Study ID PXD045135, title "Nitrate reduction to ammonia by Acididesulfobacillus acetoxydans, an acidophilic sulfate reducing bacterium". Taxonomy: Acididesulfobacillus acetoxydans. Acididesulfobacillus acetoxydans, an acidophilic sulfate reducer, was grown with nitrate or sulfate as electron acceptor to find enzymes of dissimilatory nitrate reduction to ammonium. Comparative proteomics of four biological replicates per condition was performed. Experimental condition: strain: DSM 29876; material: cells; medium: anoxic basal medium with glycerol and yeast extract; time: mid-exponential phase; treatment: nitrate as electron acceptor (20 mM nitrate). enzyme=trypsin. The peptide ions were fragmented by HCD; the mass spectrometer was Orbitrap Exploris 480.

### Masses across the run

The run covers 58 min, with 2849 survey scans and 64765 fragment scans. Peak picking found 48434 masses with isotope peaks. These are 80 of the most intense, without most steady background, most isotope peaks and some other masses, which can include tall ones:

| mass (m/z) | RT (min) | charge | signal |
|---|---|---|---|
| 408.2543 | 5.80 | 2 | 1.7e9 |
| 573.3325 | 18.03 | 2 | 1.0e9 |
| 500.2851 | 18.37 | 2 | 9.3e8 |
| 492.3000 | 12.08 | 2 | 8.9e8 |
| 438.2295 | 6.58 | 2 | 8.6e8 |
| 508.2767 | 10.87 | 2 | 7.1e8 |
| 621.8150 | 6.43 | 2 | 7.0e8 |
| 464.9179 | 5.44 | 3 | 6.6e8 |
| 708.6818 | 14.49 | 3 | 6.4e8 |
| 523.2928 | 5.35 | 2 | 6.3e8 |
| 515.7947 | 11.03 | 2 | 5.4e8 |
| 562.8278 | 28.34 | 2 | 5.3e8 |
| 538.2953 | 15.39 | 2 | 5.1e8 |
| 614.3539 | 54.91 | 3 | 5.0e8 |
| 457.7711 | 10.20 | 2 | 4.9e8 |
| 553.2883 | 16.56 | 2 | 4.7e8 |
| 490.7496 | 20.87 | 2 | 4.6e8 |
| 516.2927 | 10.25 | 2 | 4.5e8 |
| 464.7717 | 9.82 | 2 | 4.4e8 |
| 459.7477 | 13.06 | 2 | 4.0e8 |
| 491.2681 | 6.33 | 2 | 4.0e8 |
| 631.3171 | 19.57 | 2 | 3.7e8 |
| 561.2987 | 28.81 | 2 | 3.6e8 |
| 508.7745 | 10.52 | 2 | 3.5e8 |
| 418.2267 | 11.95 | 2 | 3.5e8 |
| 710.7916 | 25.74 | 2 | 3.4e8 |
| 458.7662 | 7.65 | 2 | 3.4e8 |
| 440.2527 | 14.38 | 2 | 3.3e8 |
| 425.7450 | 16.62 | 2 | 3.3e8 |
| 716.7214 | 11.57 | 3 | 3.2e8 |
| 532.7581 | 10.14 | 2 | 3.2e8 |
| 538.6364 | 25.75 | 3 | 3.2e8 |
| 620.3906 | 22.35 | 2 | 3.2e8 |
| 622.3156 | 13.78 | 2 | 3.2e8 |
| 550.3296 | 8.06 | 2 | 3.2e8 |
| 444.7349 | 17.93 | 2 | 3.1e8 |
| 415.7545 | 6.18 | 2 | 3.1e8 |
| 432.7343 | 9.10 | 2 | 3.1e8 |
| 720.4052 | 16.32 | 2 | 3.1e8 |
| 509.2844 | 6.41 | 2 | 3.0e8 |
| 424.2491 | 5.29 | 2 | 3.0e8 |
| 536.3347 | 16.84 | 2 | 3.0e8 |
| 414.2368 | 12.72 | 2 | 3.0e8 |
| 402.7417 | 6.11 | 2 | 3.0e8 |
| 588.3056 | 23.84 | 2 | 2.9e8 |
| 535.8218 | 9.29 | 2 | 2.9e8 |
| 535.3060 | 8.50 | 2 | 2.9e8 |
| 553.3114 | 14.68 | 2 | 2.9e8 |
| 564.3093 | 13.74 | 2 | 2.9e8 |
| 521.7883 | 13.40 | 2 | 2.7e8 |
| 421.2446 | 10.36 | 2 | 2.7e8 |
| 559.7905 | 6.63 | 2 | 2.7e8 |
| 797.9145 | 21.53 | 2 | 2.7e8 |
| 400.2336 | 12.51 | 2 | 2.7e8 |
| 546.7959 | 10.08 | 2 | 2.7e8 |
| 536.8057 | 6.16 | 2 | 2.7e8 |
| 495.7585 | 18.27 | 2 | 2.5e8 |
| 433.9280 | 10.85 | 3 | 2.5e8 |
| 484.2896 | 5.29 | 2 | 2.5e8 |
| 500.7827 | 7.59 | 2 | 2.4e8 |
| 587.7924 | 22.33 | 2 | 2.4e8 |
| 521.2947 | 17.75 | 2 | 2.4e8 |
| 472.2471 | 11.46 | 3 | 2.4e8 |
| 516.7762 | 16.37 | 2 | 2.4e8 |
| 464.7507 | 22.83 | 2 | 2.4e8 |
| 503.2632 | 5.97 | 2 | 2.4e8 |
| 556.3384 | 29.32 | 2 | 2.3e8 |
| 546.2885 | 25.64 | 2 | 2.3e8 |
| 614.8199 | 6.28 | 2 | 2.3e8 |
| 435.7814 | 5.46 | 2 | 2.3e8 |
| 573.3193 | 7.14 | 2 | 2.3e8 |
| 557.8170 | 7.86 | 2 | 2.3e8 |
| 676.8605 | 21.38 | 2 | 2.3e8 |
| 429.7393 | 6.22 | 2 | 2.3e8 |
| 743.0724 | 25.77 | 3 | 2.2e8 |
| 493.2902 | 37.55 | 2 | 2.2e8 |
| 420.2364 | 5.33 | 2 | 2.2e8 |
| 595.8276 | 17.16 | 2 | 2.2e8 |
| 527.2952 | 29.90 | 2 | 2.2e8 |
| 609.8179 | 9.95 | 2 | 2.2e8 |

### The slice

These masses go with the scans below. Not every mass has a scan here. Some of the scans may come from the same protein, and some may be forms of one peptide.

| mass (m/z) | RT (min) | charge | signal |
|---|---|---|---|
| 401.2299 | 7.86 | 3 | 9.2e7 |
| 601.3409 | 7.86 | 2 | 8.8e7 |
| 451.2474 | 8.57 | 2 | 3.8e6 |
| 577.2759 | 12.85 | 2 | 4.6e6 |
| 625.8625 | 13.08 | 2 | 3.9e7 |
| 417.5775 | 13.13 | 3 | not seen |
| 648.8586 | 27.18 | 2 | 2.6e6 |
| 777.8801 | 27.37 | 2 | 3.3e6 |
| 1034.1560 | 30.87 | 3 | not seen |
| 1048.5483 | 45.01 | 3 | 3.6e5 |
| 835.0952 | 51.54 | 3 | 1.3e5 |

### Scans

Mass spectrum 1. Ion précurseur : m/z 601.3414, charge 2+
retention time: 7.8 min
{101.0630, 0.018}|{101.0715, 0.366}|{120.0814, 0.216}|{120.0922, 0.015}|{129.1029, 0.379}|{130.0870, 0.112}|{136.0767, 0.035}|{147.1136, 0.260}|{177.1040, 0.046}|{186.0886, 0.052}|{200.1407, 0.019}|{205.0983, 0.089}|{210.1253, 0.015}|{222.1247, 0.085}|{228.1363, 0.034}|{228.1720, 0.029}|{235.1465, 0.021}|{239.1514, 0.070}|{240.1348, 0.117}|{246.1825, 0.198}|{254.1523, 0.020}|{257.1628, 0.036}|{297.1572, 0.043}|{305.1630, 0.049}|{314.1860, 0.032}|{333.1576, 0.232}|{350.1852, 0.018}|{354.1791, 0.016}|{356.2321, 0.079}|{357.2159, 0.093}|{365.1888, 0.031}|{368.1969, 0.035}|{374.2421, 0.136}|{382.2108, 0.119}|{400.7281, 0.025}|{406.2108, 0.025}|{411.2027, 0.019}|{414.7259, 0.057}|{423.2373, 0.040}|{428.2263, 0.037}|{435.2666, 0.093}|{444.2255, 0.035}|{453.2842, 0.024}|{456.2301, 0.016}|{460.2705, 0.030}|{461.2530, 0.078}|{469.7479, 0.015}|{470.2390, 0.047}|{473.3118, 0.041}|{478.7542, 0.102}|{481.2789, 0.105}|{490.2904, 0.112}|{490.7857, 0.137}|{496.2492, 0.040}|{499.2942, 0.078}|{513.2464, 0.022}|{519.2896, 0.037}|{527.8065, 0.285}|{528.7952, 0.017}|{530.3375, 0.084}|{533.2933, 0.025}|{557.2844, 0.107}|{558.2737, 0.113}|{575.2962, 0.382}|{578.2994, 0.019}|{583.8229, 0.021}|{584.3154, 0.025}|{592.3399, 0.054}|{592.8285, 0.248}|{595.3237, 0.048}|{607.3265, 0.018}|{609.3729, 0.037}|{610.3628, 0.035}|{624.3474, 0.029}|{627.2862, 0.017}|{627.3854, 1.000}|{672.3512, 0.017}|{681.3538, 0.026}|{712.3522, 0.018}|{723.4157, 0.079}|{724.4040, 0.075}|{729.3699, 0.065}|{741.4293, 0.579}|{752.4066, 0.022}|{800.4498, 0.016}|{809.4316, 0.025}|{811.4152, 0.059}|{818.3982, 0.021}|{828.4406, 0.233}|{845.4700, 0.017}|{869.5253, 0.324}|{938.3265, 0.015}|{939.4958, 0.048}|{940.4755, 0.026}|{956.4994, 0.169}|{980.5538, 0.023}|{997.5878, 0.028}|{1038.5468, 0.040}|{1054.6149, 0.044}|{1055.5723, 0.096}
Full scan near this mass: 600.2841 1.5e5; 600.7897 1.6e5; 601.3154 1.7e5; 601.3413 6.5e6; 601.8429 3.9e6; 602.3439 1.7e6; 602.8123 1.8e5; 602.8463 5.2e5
Best hit: FGQKNPGVQVK, near certain, 99%
From: Basic membrane protein (DEACI_0588, A0A8S0XX55)
Peak assignments:
mz,ion
147.1136,y_1
246.1825,y_2
374.2421,y_3
473.3118,y_4
530.3375,y_5
627.3854,y_6
741.4293,y_7
869.5253,y_8
435.2666,y_8(2+)
997.5878,y_9
499.2942,y_9(2+)
1054.6149,y_10
527.8065,y_10(2+)
205.0983,b_2
333.1576,b_3
461.2530,b_4
575.2962,b_5
672.3512,b_6
729.3699,b_7
365.1888,b_7(2+)
828.4406,b_8
414.7259,b_8(2+)
956.4994,b_9
478.7542,b_9(2+)
1055.5723,b_10
129.1029,y_1-18
130.0870,y_1-17
228.1720,y_2-18
356.2321,y_3-18
357.2159,y_3-17
610.3628,y_6-17
724.4040,y_7-17
980.5538,y_9-17
490.7857,y_9-17(2+)
444.2255,b_4-17
557.2844,b_5-18
558.2737,b_5-17
712.3522,b_7-17
811.4152,b_8-17
406.2108,b_8-17(2+)
469.7479,b_9-18(2+)
470.2390,b_9-17(2+)
1038.5468,b_10-17
177.1040,a_2
305.1630,a_3
800.4498,a_8
592.3399,p-18(2+)
592.8285,p-17(2+)
186.0886,int(GQ)
200.1407,int(VQ-28)
228.1363,int(VQ)
254.1523,int(PGV)
257.1628,int(QK)
314.1860,int(GQK)
368.1969,int(NPGV)
382.2108,int(PGVQ)
428.2263,int(GQKN)
481.2789,int(PGVQV)
101.0715,imm(Q)
120.0814,imm(F)

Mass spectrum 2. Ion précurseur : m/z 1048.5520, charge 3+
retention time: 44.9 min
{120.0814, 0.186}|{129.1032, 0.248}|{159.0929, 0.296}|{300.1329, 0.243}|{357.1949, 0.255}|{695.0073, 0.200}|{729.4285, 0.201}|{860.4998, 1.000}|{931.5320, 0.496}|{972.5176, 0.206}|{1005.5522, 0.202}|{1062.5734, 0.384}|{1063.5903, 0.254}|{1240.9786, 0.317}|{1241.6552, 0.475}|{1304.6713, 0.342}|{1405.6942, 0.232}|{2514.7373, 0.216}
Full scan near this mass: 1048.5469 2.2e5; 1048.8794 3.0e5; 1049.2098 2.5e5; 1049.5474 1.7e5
Best hit: GEKLTSIFVNNAIYGMTGGQMAPTTLLGMK, toss-up, 60%
From: Ketoisovalerate oxidoreductase subunit VorA (DEACI_0622, A0A8S0XAK0), if the peptide is right
Peak assignments:
mz,ion
860.4998,y_8
931.5320,y_9
1062.5734,y_10
1304.6713,y_13
1405.6942,y_14
729.4285,b_7
129.1032,y_1-18
300.1329,int(NNA)
120.0814,imm(F)

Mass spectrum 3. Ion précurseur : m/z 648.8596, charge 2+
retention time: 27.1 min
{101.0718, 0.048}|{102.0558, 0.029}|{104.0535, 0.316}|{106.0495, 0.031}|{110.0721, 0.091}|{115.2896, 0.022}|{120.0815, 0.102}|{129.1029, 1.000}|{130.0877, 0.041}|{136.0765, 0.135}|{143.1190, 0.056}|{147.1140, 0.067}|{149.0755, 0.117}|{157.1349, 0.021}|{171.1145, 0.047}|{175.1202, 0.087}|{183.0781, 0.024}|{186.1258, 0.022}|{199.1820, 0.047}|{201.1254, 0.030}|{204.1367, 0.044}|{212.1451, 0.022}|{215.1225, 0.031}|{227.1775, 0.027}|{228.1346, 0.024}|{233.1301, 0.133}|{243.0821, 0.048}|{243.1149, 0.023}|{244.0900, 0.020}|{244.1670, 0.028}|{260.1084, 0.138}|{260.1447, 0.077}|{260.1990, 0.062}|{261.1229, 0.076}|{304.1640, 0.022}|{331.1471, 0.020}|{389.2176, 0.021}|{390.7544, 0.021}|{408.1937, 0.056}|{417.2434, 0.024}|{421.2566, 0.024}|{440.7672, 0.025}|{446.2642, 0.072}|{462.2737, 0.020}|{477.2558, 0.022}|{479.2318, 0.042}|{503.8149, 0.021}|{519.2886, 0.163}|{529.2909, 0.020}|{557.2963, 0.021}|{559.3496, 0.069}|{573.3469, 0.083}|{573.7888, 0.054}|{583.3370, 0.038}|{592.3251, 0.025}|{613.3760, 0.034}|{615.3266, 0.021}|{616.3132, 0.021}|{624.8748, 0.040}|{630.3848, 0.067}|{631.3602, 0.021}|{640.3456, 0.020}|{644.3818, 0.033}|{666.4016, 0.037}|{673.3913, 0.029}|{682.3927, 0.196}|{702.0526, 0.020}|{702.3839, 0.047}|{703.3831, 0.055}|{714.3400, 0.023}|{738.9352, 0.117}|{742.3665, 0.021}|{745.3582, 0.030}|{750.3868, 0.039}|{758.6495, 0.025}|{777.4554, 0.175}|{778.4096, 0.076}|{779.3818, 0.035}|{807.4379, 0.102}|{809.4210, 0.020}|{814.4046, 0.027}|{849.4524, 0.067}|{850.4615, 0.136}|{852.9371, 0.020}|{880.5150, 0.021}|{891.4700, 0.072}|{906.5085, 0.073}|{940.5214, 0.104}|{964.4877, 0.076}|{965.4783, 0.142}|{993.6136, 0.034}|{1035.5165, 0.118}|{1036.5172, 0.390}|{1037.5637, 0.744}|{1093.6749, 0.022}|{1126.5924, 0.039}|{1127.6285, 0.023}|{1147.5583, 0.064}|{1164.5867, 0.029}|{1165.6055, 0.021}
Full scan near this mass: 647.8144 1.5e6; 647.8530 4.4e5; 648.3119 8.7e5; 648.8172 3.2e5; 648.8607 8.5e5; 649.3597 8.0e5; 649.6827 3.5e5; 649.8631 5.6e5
Best hit: MKPYFALGELK, near certain, 99%
From: Ketoisovalerate oxidoreductase subunit VorA (DEACI_0622, A0A8S0XAK0)
Peak assignments:
mz,ion
147.1140,y_1
260.1990,y_2
446.2642,y_4
559.3496,y_5
630.3848,y_6
777.4554,y_7
940.5214,y_8
519.2886,y_9(2+)
583.3370,y_10(2+)
260.1447,b_2
129.1029,y_1-18
130.0877,y_1-17
243.1149,b_2-17
640.3456,p-17(2+)
408.1937,int(PYF)
479.2318,int(PYFA)
102.0558,imm(E)
104.0535,imm(M)
120.0815,imm(F)
136.0765,imm(Y)
Likely co-fragmented peptide: MQADFEGVLER [z=2] - y_1 175.1202, b_2 260.1084, y_2 304.1640, b_3 331.1471, y_6 702.3839, y_7 849.4524, y_9 1035.5165

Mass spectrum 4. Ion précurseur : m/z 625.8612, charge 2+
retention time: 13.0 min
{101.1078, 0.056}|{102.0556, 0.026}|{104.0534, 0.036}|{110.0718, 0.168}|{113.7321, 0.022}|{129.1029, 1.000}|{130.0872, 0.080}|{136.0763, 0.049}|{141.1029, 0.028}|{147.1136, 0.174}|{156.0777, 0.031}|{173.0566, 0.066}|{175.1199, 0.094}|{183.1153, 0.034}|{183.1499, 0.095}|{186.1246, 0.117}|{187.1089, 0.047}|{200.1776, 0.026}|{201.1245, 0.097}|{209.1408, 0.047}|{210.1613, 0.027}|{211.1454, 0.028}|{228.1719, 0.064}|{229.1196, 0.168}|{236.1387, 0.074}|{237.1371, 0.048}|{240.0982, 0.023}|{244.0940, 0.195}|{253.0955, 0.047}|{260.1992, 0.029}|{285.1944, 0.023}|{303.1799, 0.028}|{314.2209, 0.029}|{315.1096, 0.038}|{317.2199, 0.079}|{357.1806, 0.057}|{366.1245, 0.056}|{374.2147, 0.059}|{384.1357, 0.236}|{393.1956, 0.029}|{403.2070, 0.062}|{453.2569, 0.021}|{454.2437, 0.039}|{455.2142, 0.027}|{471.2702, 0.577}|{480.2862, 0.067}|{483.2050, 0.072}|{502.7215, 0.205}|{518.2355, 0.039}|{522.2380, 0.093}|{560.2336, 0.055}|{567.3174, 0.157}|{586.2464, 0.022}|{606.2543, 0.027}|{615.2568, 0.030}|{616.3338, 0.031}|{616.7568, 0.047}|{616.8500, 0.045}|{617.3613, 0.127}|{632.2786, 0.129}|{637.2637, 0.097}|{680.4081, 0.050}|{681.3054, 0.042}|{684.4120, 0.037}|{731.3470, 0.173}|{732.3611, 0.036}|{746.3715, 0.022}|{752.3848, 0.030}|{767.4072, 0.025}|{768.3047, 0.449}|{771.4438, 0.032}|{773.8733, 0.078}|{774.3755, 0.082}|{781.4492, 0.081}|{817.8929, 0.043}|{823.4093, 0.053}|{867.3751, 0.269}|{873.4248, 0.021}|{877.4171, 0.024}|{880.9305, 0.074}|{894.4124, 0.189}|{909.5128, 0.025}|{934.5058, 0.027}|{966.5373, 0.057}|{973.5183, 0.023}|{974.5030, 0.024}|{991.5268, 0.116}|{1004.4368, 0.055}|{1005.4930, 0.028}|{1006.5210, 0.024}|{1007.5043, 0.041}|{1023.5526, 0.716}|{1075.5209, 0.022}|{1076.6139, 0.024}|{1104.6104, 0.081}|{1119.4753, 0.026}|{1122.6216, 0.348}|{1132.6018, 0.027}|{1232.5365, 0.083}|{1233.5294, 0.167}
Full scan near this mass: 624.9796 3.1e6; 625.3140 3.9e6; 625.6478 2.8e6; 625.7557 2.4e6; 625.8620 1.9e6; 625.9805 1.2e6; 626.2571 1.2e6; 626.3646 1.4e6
Best hit: KVGGQTISYGLK, near certain, 99%
From: Basic membrane protein (DEACI_0588, A0A8S0XX55)
Peak assignments:
mz,ion
147.1136,y_1
260.1992,y_2
317.2199,y_3
480.2862,y_4
567.3174,y_5
680.4081,y_6
781.4492,y_7
909.5128,y_8
966.5373,y_9
1023.5526,y_10
1122.6216,y_11
228.1719,b_2
285.1944,b_3
684.4120,b_7
771.4438,b_8
934.5058,b_9
991.5268,b_10
1104.6104,b_11
129.1029,y_1-18
130.0872,y_1-17
1006.5210,y_10-17
210.1613,b_2-18
211.1454,b_2-17
973.5183,b_10-18
974.5030,b_10-17
101.1078,a_1
200.1776,a_2
1076.6139,a_11
616.8500,p-18(2+)
136.0763,imm(Y)
Likely co-fragmented peptide: MDHVMDEMSR [z=2] - y_1 175.1199, b_3 384.1357, y_3 393.1956, b_4 483.2050, y_4 522.2380, y_5 637.2637, y_6 768.3047, y_7 867.3751, y_8 1004.4368

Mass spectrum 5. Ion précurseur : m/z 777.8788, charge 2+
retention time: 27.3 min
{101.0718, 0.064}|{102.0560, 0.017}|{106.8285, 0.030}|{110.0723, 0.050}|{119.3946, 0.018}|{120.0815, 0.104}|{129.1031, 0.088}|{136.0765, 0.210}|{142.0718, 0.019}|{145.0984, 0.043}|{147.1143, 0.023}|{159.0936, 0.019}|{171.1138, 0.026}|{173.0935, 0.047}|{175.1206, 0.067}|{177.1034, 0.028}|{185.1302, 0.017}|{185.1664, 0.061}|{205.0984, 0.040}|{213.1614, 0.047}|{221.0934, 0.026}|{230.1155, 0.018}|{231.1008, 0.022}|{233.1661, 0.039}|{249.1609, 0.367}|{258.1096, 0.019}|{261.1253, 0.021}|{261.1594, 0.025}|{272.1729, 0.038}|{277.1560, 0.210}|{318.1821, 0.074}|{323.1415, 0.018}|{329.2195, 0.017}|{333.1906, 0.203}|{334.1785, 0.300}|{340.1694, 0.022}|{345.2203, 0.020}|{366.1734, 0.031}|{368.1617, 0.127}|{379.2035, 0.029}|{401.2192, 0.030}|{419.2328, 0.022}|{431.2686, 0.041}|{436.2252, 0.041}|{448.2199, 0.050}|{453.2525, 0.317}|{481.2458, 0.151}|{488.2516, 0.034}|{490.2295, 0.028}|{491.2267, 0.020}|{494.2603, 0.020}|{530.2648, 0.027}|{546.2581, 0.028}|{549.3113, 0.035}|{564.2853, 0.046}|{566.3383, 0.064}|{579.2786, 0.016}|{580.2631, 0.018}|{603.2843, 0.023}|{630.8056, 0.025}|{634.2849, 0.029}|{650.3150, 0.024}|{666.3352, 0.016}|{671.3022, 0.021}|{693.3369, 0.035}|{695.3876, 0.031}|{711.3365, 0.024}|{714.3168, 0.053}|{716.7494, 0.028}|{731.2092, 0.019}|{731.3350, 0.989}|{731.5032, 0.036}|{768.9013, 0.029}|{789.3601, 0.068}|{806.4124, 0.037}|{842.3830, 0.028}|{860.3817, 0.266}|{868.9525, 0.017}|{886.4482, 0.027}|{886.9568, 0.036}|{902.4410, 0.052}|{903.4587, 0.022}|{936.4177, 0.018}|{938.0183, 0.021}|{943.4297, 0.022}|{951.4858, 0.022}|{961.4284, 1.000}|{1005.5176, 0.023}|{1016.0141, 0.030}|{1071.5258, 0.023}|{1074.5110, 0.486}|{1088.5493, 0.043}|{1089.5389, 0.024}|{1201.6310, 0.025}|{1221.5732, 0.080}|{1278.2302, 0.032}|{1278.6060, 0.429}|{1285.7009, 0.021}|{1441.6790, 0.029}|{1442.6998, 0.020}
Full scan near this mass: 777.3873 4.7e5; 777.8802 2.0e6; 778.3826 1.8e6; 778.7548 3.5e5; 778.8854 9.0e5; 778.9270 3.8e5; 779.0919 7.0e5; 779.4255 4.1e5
Best hit: LYGFITEPGEDGTR, near certain, 99%
From: Uncharacterized protein (DEACI_1022, A0A8S0W776)
Peak assignments:
mz,ion
175.1206,y_1
333.1906,y_3
448.2199,y_4
634.2849,y_6
731.3350,y_7
366.1734,y_7(2+)
860.3817,y_8
961.4284,y_9
1074.5110,y_10
1221.5732,y_11
1278.6060,y_12
1441.6790,y_13
277.1560,b_2
334.1785,b_3
481.2458,b_4
695.3876,b_6
714.3168,y_7-17
842.3830,y_8-18
943.4297,y_9-18
630.8056,y_12-18(2+)
806.4124,b_7-18
903.4587,b_8-18
1089.5389,b_10-18
249.1609,a_2
453.2525,a_4
177.1034,int(GF-28)
205.0984,int(GF)
221.0934,int(YG)
231.1008,int(TE)
233.1661,int(FI-28)
261.1594,int(FI)
318.1821,int(GFI)
368.1617,int(YGF)
419.2328,int(GFIT)
102.0560,imm(E)
120.0815,imm(F)
136.0765,imm(Y)

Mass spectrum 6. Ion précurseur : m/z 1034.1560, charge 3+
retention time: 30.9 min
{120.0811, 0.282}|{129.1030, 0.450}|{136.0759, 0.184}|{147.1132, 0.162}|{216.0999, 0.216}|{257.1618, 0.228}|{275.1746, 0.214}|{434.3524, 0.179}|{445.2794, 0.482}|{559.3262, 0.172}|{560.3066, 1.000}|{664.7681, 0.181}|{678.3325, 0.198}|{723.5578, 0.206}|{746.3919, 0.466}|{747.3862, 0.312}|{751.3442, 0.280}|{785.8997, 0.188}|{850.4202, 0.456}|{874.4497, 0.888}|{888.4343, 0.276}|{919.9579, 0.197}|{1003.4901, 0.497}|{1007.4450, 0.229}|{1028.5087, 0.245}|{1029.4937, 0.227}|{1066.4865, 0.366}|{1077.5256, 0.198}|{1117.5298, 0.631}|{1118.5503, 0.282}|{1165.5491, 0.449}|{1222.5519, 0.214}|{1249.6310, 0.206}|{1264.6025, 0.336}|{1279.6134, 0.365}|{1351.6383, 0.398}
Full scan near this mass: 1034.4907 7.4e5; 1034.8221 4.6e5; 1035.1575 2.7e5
Best hit: ATFKDGMVTDVGGINDQSFNEGAWN(deam)GLQK, near certain, 98%
From: Basic membrane protein (DEACI_0588, A0A8S0XX55)
Peak assignments:
mz,ion
147.1132,y_1
275.1746,y_2
445.2794,y_4
560.3066,y_5
746.3919,y_6
874.4497,y_8
1003.4901,y_9
1117.5298,y_10
1264.6025,y_11
1351.6383,y_12
751.3442,b_7
850.4202,b_8
1066.4865,b_10
1165.5491,b_11
1279.6134,b_13
129.1030,y_1-18
257.1618,y_2-18
216.0999,int(QS)
120.0811,imm(F)

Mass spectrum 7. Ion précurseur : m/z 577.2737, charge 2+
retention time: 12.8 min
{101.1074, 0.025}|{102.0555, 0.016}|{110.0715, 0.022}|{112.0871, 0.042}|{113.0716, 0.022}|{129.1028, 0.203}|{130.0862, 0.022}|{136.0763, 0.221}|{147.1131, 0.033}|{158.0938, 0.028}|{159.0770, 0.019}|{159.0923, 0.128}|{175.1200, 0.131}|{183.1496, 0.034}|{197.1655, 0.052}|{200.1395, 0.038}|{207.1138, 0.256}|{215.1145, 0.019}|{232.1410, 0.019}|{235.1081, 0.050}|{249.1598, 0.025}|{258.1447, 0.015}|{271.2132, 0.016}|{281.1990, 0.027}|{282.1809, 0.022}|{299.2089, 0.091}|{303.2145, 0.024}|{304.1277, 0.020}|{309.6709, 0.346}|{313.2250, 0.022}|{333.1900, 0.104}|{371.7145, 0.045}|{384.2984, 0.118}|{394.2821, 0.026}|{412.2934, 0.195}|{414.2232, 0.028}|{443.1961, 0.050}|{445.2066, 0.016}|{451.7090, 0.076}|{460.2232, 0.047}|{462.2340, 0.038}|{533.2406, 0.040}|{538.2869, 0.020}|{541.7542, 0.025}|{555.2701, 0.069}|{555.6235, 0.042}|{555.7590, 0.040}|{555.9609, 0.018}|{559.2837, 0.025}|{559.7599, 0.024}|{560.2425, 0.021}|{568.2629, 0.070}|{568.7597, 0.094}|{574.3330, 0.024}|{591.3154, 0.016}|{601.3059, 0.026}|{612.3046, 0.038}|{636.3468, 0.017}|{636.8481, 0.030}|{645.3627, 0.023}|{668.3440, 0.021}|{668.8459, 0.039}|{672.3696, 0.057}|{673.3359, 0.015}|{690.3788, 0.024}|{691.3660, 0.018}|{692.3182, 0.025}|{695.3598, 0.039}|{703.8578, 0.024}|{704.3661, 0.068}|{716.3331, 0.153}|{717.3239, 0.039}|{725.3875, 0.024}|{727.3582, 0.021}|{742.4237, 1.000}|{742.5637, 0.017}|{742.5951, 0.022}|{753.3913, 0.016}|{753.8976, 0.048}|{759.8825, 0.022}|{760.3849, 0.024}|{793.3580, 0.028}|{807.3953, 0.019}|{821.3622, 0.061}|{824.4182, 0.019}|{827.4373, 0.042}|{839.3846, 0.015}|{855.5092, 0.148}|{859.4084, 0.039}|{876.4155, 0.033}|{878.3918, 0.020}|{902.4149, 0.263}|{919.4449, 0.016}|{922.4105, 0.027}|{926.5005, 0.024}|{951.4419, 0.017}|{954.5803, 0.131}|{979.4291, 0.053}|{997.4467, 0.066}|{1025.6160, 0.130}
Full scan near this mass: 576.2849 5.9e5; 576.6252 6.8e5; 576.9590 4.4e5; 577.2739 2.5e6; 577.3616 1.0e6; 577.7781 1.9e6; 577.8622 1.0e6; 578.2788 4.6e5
Best hit: AYWDRETGR, near certain, 99%
From: Uncharacterized protein (DEACI_1022, A0A8S0W776)
Peak assignments:
mz,ion
175.1200,y_1
232.1410,y_2
333.1900,y_3
462.2340,y_4
309.6709,y_5(2+)
919.4449,y_7
460.2232,y_7(2+)
541.7542,y_8(2+)
235.1081,b_2
692.3182,b_5
821.3622,b_6
922.4105,b_7
979.4291,b_8
158.0938,y_1-17
215.1145,y_2-17
445.2066,y_4-17
601.3059,y_5-17
716.3331,y_6-17
902.4149,y_7-17
451.7090,y_7-17(2+)
533.2406,y_8-17(2+)
207.1138,a_2
951.4419,a_8
568.2629,p-18(2+)
568.7597,p-17(2+)
102.0555,imm(E)
112.0871,imm(R-17)
136.0763,imm(Y)
159.0923,imm(W)
Likely co-fragmented peptide: KAVIPAAGLGTR [z=2] - b_2 200.1395, b_3 299.2089, b_4 412.2934, y_6 574.3330, y_8 742.4237, y_9 855.5092, y_10 954.5803, y_11 1025.6160

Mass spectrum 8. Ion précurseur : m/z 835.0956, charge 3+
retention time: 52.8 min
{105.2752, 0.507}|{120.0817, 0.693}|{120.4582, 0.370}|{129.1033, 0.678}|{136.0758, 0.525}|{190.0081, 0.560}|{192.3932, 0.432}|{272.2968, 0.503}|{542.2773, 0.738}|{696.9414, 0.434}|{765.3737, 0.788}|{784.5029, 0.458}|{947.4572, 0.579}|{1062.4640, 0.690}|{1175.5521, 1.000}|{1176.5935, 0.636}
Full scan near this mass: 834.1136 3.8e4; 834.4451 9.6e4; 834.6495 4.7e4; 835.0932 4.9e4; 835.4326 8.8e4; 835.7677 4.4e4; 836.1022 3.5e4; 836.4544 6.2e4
Best hit: TDKVGFIGGVPGTVIDEFEYGFR, toss-up, 60%
From: Basic membrane protein (DEACI_0588, A0A8S0XX55), if the peptide is right
Peak assignments:
mz,ion
542.2773,y_4
1062.4640,y_8
1175.5521,y_9
765.3737,y_13(2+)
120.0817,imm(F)
136.0758,imm(Y)

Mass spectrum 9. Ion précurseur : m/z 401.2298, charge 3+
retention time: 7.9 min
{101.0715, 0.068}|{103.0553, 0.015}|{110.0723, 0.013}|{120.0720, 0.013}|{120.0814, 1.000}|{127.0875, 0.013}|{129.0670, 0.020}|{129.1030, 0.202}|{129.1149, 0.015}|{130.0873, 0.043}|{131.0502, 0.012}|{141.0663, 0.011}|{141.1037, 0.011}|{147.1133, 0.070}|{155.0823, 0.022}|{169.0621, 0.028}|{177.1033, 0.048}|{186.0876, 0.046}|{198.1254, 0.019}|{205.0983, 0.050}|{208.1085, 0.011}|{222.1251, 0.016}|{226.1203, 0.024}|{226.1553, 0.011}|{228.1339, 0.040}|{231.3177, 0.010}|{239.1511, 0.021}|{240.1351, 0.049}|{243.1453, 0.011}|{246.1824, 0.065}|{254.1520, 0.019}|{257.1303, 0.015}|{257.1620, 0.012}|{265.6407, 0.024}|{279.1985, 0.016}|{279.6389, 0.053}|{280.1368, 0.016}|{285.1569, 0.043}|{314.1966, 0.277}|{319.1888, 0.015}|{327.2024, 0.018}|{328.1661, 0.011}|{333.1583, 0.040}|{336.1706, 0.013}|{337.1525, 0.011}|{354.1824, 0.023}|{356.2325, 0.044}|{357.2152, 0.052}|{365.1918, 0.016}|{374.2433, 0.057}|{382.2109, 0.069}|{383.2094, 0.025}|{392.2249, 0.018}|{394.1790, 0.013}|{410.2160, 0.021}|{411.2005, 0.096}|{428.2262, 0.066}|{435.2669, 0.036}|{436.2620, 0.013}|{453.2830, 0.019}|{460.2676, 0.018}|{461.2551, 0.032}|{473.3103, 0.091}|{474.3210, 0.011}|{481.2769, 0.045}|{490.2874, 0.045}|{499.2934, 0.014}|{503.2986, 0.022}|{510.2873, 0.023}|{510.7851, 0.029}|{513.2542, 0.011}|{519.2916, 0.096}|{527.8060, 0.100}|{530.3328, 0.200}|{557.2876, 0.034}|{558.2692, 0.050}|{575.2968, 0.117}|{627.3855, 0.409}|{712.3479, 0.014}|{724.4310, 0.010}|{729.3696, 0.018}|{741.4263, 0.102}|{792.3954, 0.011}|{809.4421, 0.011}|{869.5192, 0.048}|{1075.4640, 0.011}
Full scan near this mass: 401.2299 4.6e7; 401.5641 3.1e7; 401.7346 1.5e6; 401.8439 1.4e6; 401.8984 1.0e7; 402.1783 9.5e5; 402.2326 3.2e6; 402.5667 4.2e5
Same neutral mass as scan 1, at another charge and at about the same time. Recurring here: that scan's y_4, y_5, y_6, y_7, y_8, y_8(2+), y_9(2+) and y_10(2+).
Best hit: FGQKNPGVQVK, near certain, 99%
From: Basic membrane protein (DEACI_0588, A0A8S0XX55)
Peak assignments:
mz,ion
147.1133,y_1
246.1824,y_2
374.2433,y_3
473.3103,y_4
530.3328,y_5
627.3855,y_6
314.1966,y_6(2+)
741.4263,y_7
869.5192,y_8
435.2669,y_8(2+)
499.2934,y_9(2+)
527.8060,y_10(2+)
205.0983,b_2
333.1583,b_3
461.2551,b_4
575.2968,b_5
729.3696,b_7
365.1918,b_7(2+)
129.1030,y_1-18
130.0873,y_1-17
356.2325,y_3-18
357.2152,y_3-17
519.2916,y_10-17(2+)
222.1251,b_4-18(2+)
557.2876,b_5-18
558.2692,b_5-17
279.6389,b_5-17(2+)
328.1661,b_6-17(2+)
712.3479,b_7-17
177.1033,a_2
127.0875,int(PG-28)
155.0823,int(PG)
186.0876,int(GQ)
228.1339,int(VQ)
243.1453,int(KN)
254.1520,int(PGV)
257.1620,int(QK)
285.1569,int(GVQ)
327.2024,int(VQV)
382.2109,int(PGVQ)
428.2262,int(GQKN)
481.2769,int(PGVQV)
101.0715,imm(Q)
120.0814,imm(F)

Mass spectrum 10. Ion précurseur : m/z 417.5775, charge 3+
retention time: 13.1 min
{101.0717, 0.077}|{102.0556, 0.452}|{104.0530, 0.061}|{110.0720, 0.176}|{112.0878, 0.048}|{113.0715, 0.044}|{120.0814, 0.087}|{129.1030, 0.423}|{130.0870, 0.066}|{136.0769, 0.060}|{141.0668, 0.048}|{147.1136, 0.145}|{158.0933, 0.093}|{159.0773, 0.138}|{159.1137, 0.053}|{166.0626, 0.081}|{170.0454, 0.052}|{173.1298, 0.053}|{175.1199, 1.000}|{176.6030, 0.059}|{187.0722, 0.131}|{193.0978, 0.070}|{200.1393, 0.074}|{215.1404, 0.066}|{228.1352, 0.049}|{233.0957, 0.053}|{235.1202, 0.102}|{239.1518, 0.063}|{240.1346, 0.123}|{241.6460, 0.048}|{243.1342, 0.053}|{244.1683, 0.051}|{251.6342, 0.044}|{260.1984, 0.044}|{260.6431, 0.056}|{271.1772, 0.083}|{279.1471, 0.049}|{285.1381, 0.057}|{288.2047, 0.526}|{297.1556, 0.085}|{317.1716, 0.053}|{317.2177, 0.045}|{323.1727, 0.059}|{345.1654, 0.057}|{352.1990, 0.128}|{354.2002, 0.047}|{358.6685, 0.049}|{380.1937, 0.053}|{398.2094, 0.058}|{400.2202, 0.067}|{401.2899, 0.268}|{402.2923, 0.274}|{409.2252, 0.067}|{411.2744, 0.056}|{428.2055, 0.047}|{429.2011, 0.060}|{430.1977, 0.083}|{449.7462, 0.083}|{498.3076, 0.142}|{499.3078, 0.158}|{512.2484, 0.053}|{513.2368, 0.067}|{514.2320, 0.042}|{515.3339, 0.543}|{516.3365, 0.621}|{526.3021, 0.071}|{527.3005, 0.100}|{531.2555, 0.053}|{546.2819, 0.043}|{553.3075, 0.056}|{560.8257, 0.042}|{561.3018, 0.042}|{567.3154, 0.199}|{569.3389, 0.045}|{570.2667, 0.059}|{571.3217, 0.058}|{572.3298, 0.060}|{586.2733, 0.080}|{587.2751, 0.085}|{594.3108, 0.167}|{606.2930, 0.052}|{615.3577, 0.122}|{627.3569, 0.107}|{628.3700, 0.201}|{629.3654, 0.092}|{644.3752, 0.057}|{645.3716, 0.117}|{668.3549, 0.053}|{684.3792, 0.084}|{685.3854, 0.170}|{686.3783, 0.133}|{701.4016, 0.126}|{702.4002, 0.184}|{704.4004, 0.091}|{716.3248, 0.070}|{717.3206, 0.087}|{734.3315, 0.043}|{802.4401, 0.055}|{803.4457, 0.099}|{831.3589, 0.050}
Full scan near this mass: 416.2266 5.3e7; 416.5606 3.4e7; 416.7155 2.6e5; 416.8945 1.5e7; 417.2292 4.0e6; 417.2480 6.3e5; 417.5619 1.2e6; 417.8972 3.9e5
Same neutral mass as scan 4, at another charge and at about the same time. The peaks in common include that scan's y_1, y_2, y_3 and y_5.
Best hit: KVGGQTISYGLK, very likely, 90%
From: Basic membrane protein (DEACI_0588, A0A8S0XX55)
Peak assignments:
mz,ion
147.1136,y_1
260.1984,y_2
317.2177,y_3
159.1137,y_3(2+)
567.3154,y_5
571.3217,b_6
129.1030,y_1-18
130.0870,y_1-17
553.3075,b_6-18
101.0717,imm(Q)
136.0769,imm(Y)
Likely co-fragmented peptide: QKGMTGENLLR [z=3] - y_1 175.1199, y_2 288.2047, y_3 401.2899, y_4 515.3339, y_5 644.3752, y_6 701.4016, y_7 802.4401

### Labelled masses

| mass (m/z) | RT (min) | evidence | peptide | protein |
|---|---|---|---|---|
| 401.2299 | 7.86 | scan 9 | FGQKNPGVQVK | Basic membrane protein (A0A8S0XX55) |
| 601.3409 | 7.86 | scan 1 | FGQKNPGVQVK | Basic membrane protein (A0A8S0XX55) |
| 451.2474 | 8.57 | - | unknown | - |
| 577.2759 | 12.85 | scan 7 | AYWDRETGR | Uncharacterized protein (A0A8S0W776) |
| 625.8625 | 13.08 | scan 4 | KVGGQTISYGLK | Basic membrane protein (A0A8S0XX55) |
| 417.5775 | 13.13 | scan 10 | KVGGQTISYGLK | Basic membrane protein (A0A8S0XX55) |
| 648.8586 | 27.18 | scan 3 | MKPYFALGELK | Ketoisovalerate oxidoreductase subunit VorA (A0A8S0XAK0) |
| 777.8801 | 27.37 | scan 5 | LYGFITEPGEDGTR | Uncharacterized protein (A0A8S0W776) |
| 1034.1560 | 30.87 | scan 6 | ATFKDGMVTDVGGINDQSFNEGAWN(deam)GLQK | Basic membrane protein (A0A8S0XX55) |
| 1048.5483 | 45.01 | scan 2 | GEKLTSIFVNNAIYGMTGGQMAPTTLLGMK (uncertain) | Ketoisovalerate oxidoreductase subunit VorA (A0A8S0XAK0), if the peptide is right |
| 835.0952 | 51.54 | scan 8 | TDKVGFIGGVPGTVIDEFEYGFR (uncertain) | Basic membrane protein (A0A8S0XX55), if the peptide is right |

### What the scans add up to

- Scans 1, 4, 6, 9 and 10: 3 peptides of Basic membrane protein (DEACI_0588, A0A8S0XX55). These scans cover residues 38-77 and 291-302 of its 355 residues. Scan 8 may belong here too.
- Scans 5 and 7: 2 peptides of Uncharacterized protein (DEACI_1022, A0A8S0W776). These scans cover residues 65-87 of its 114 residues.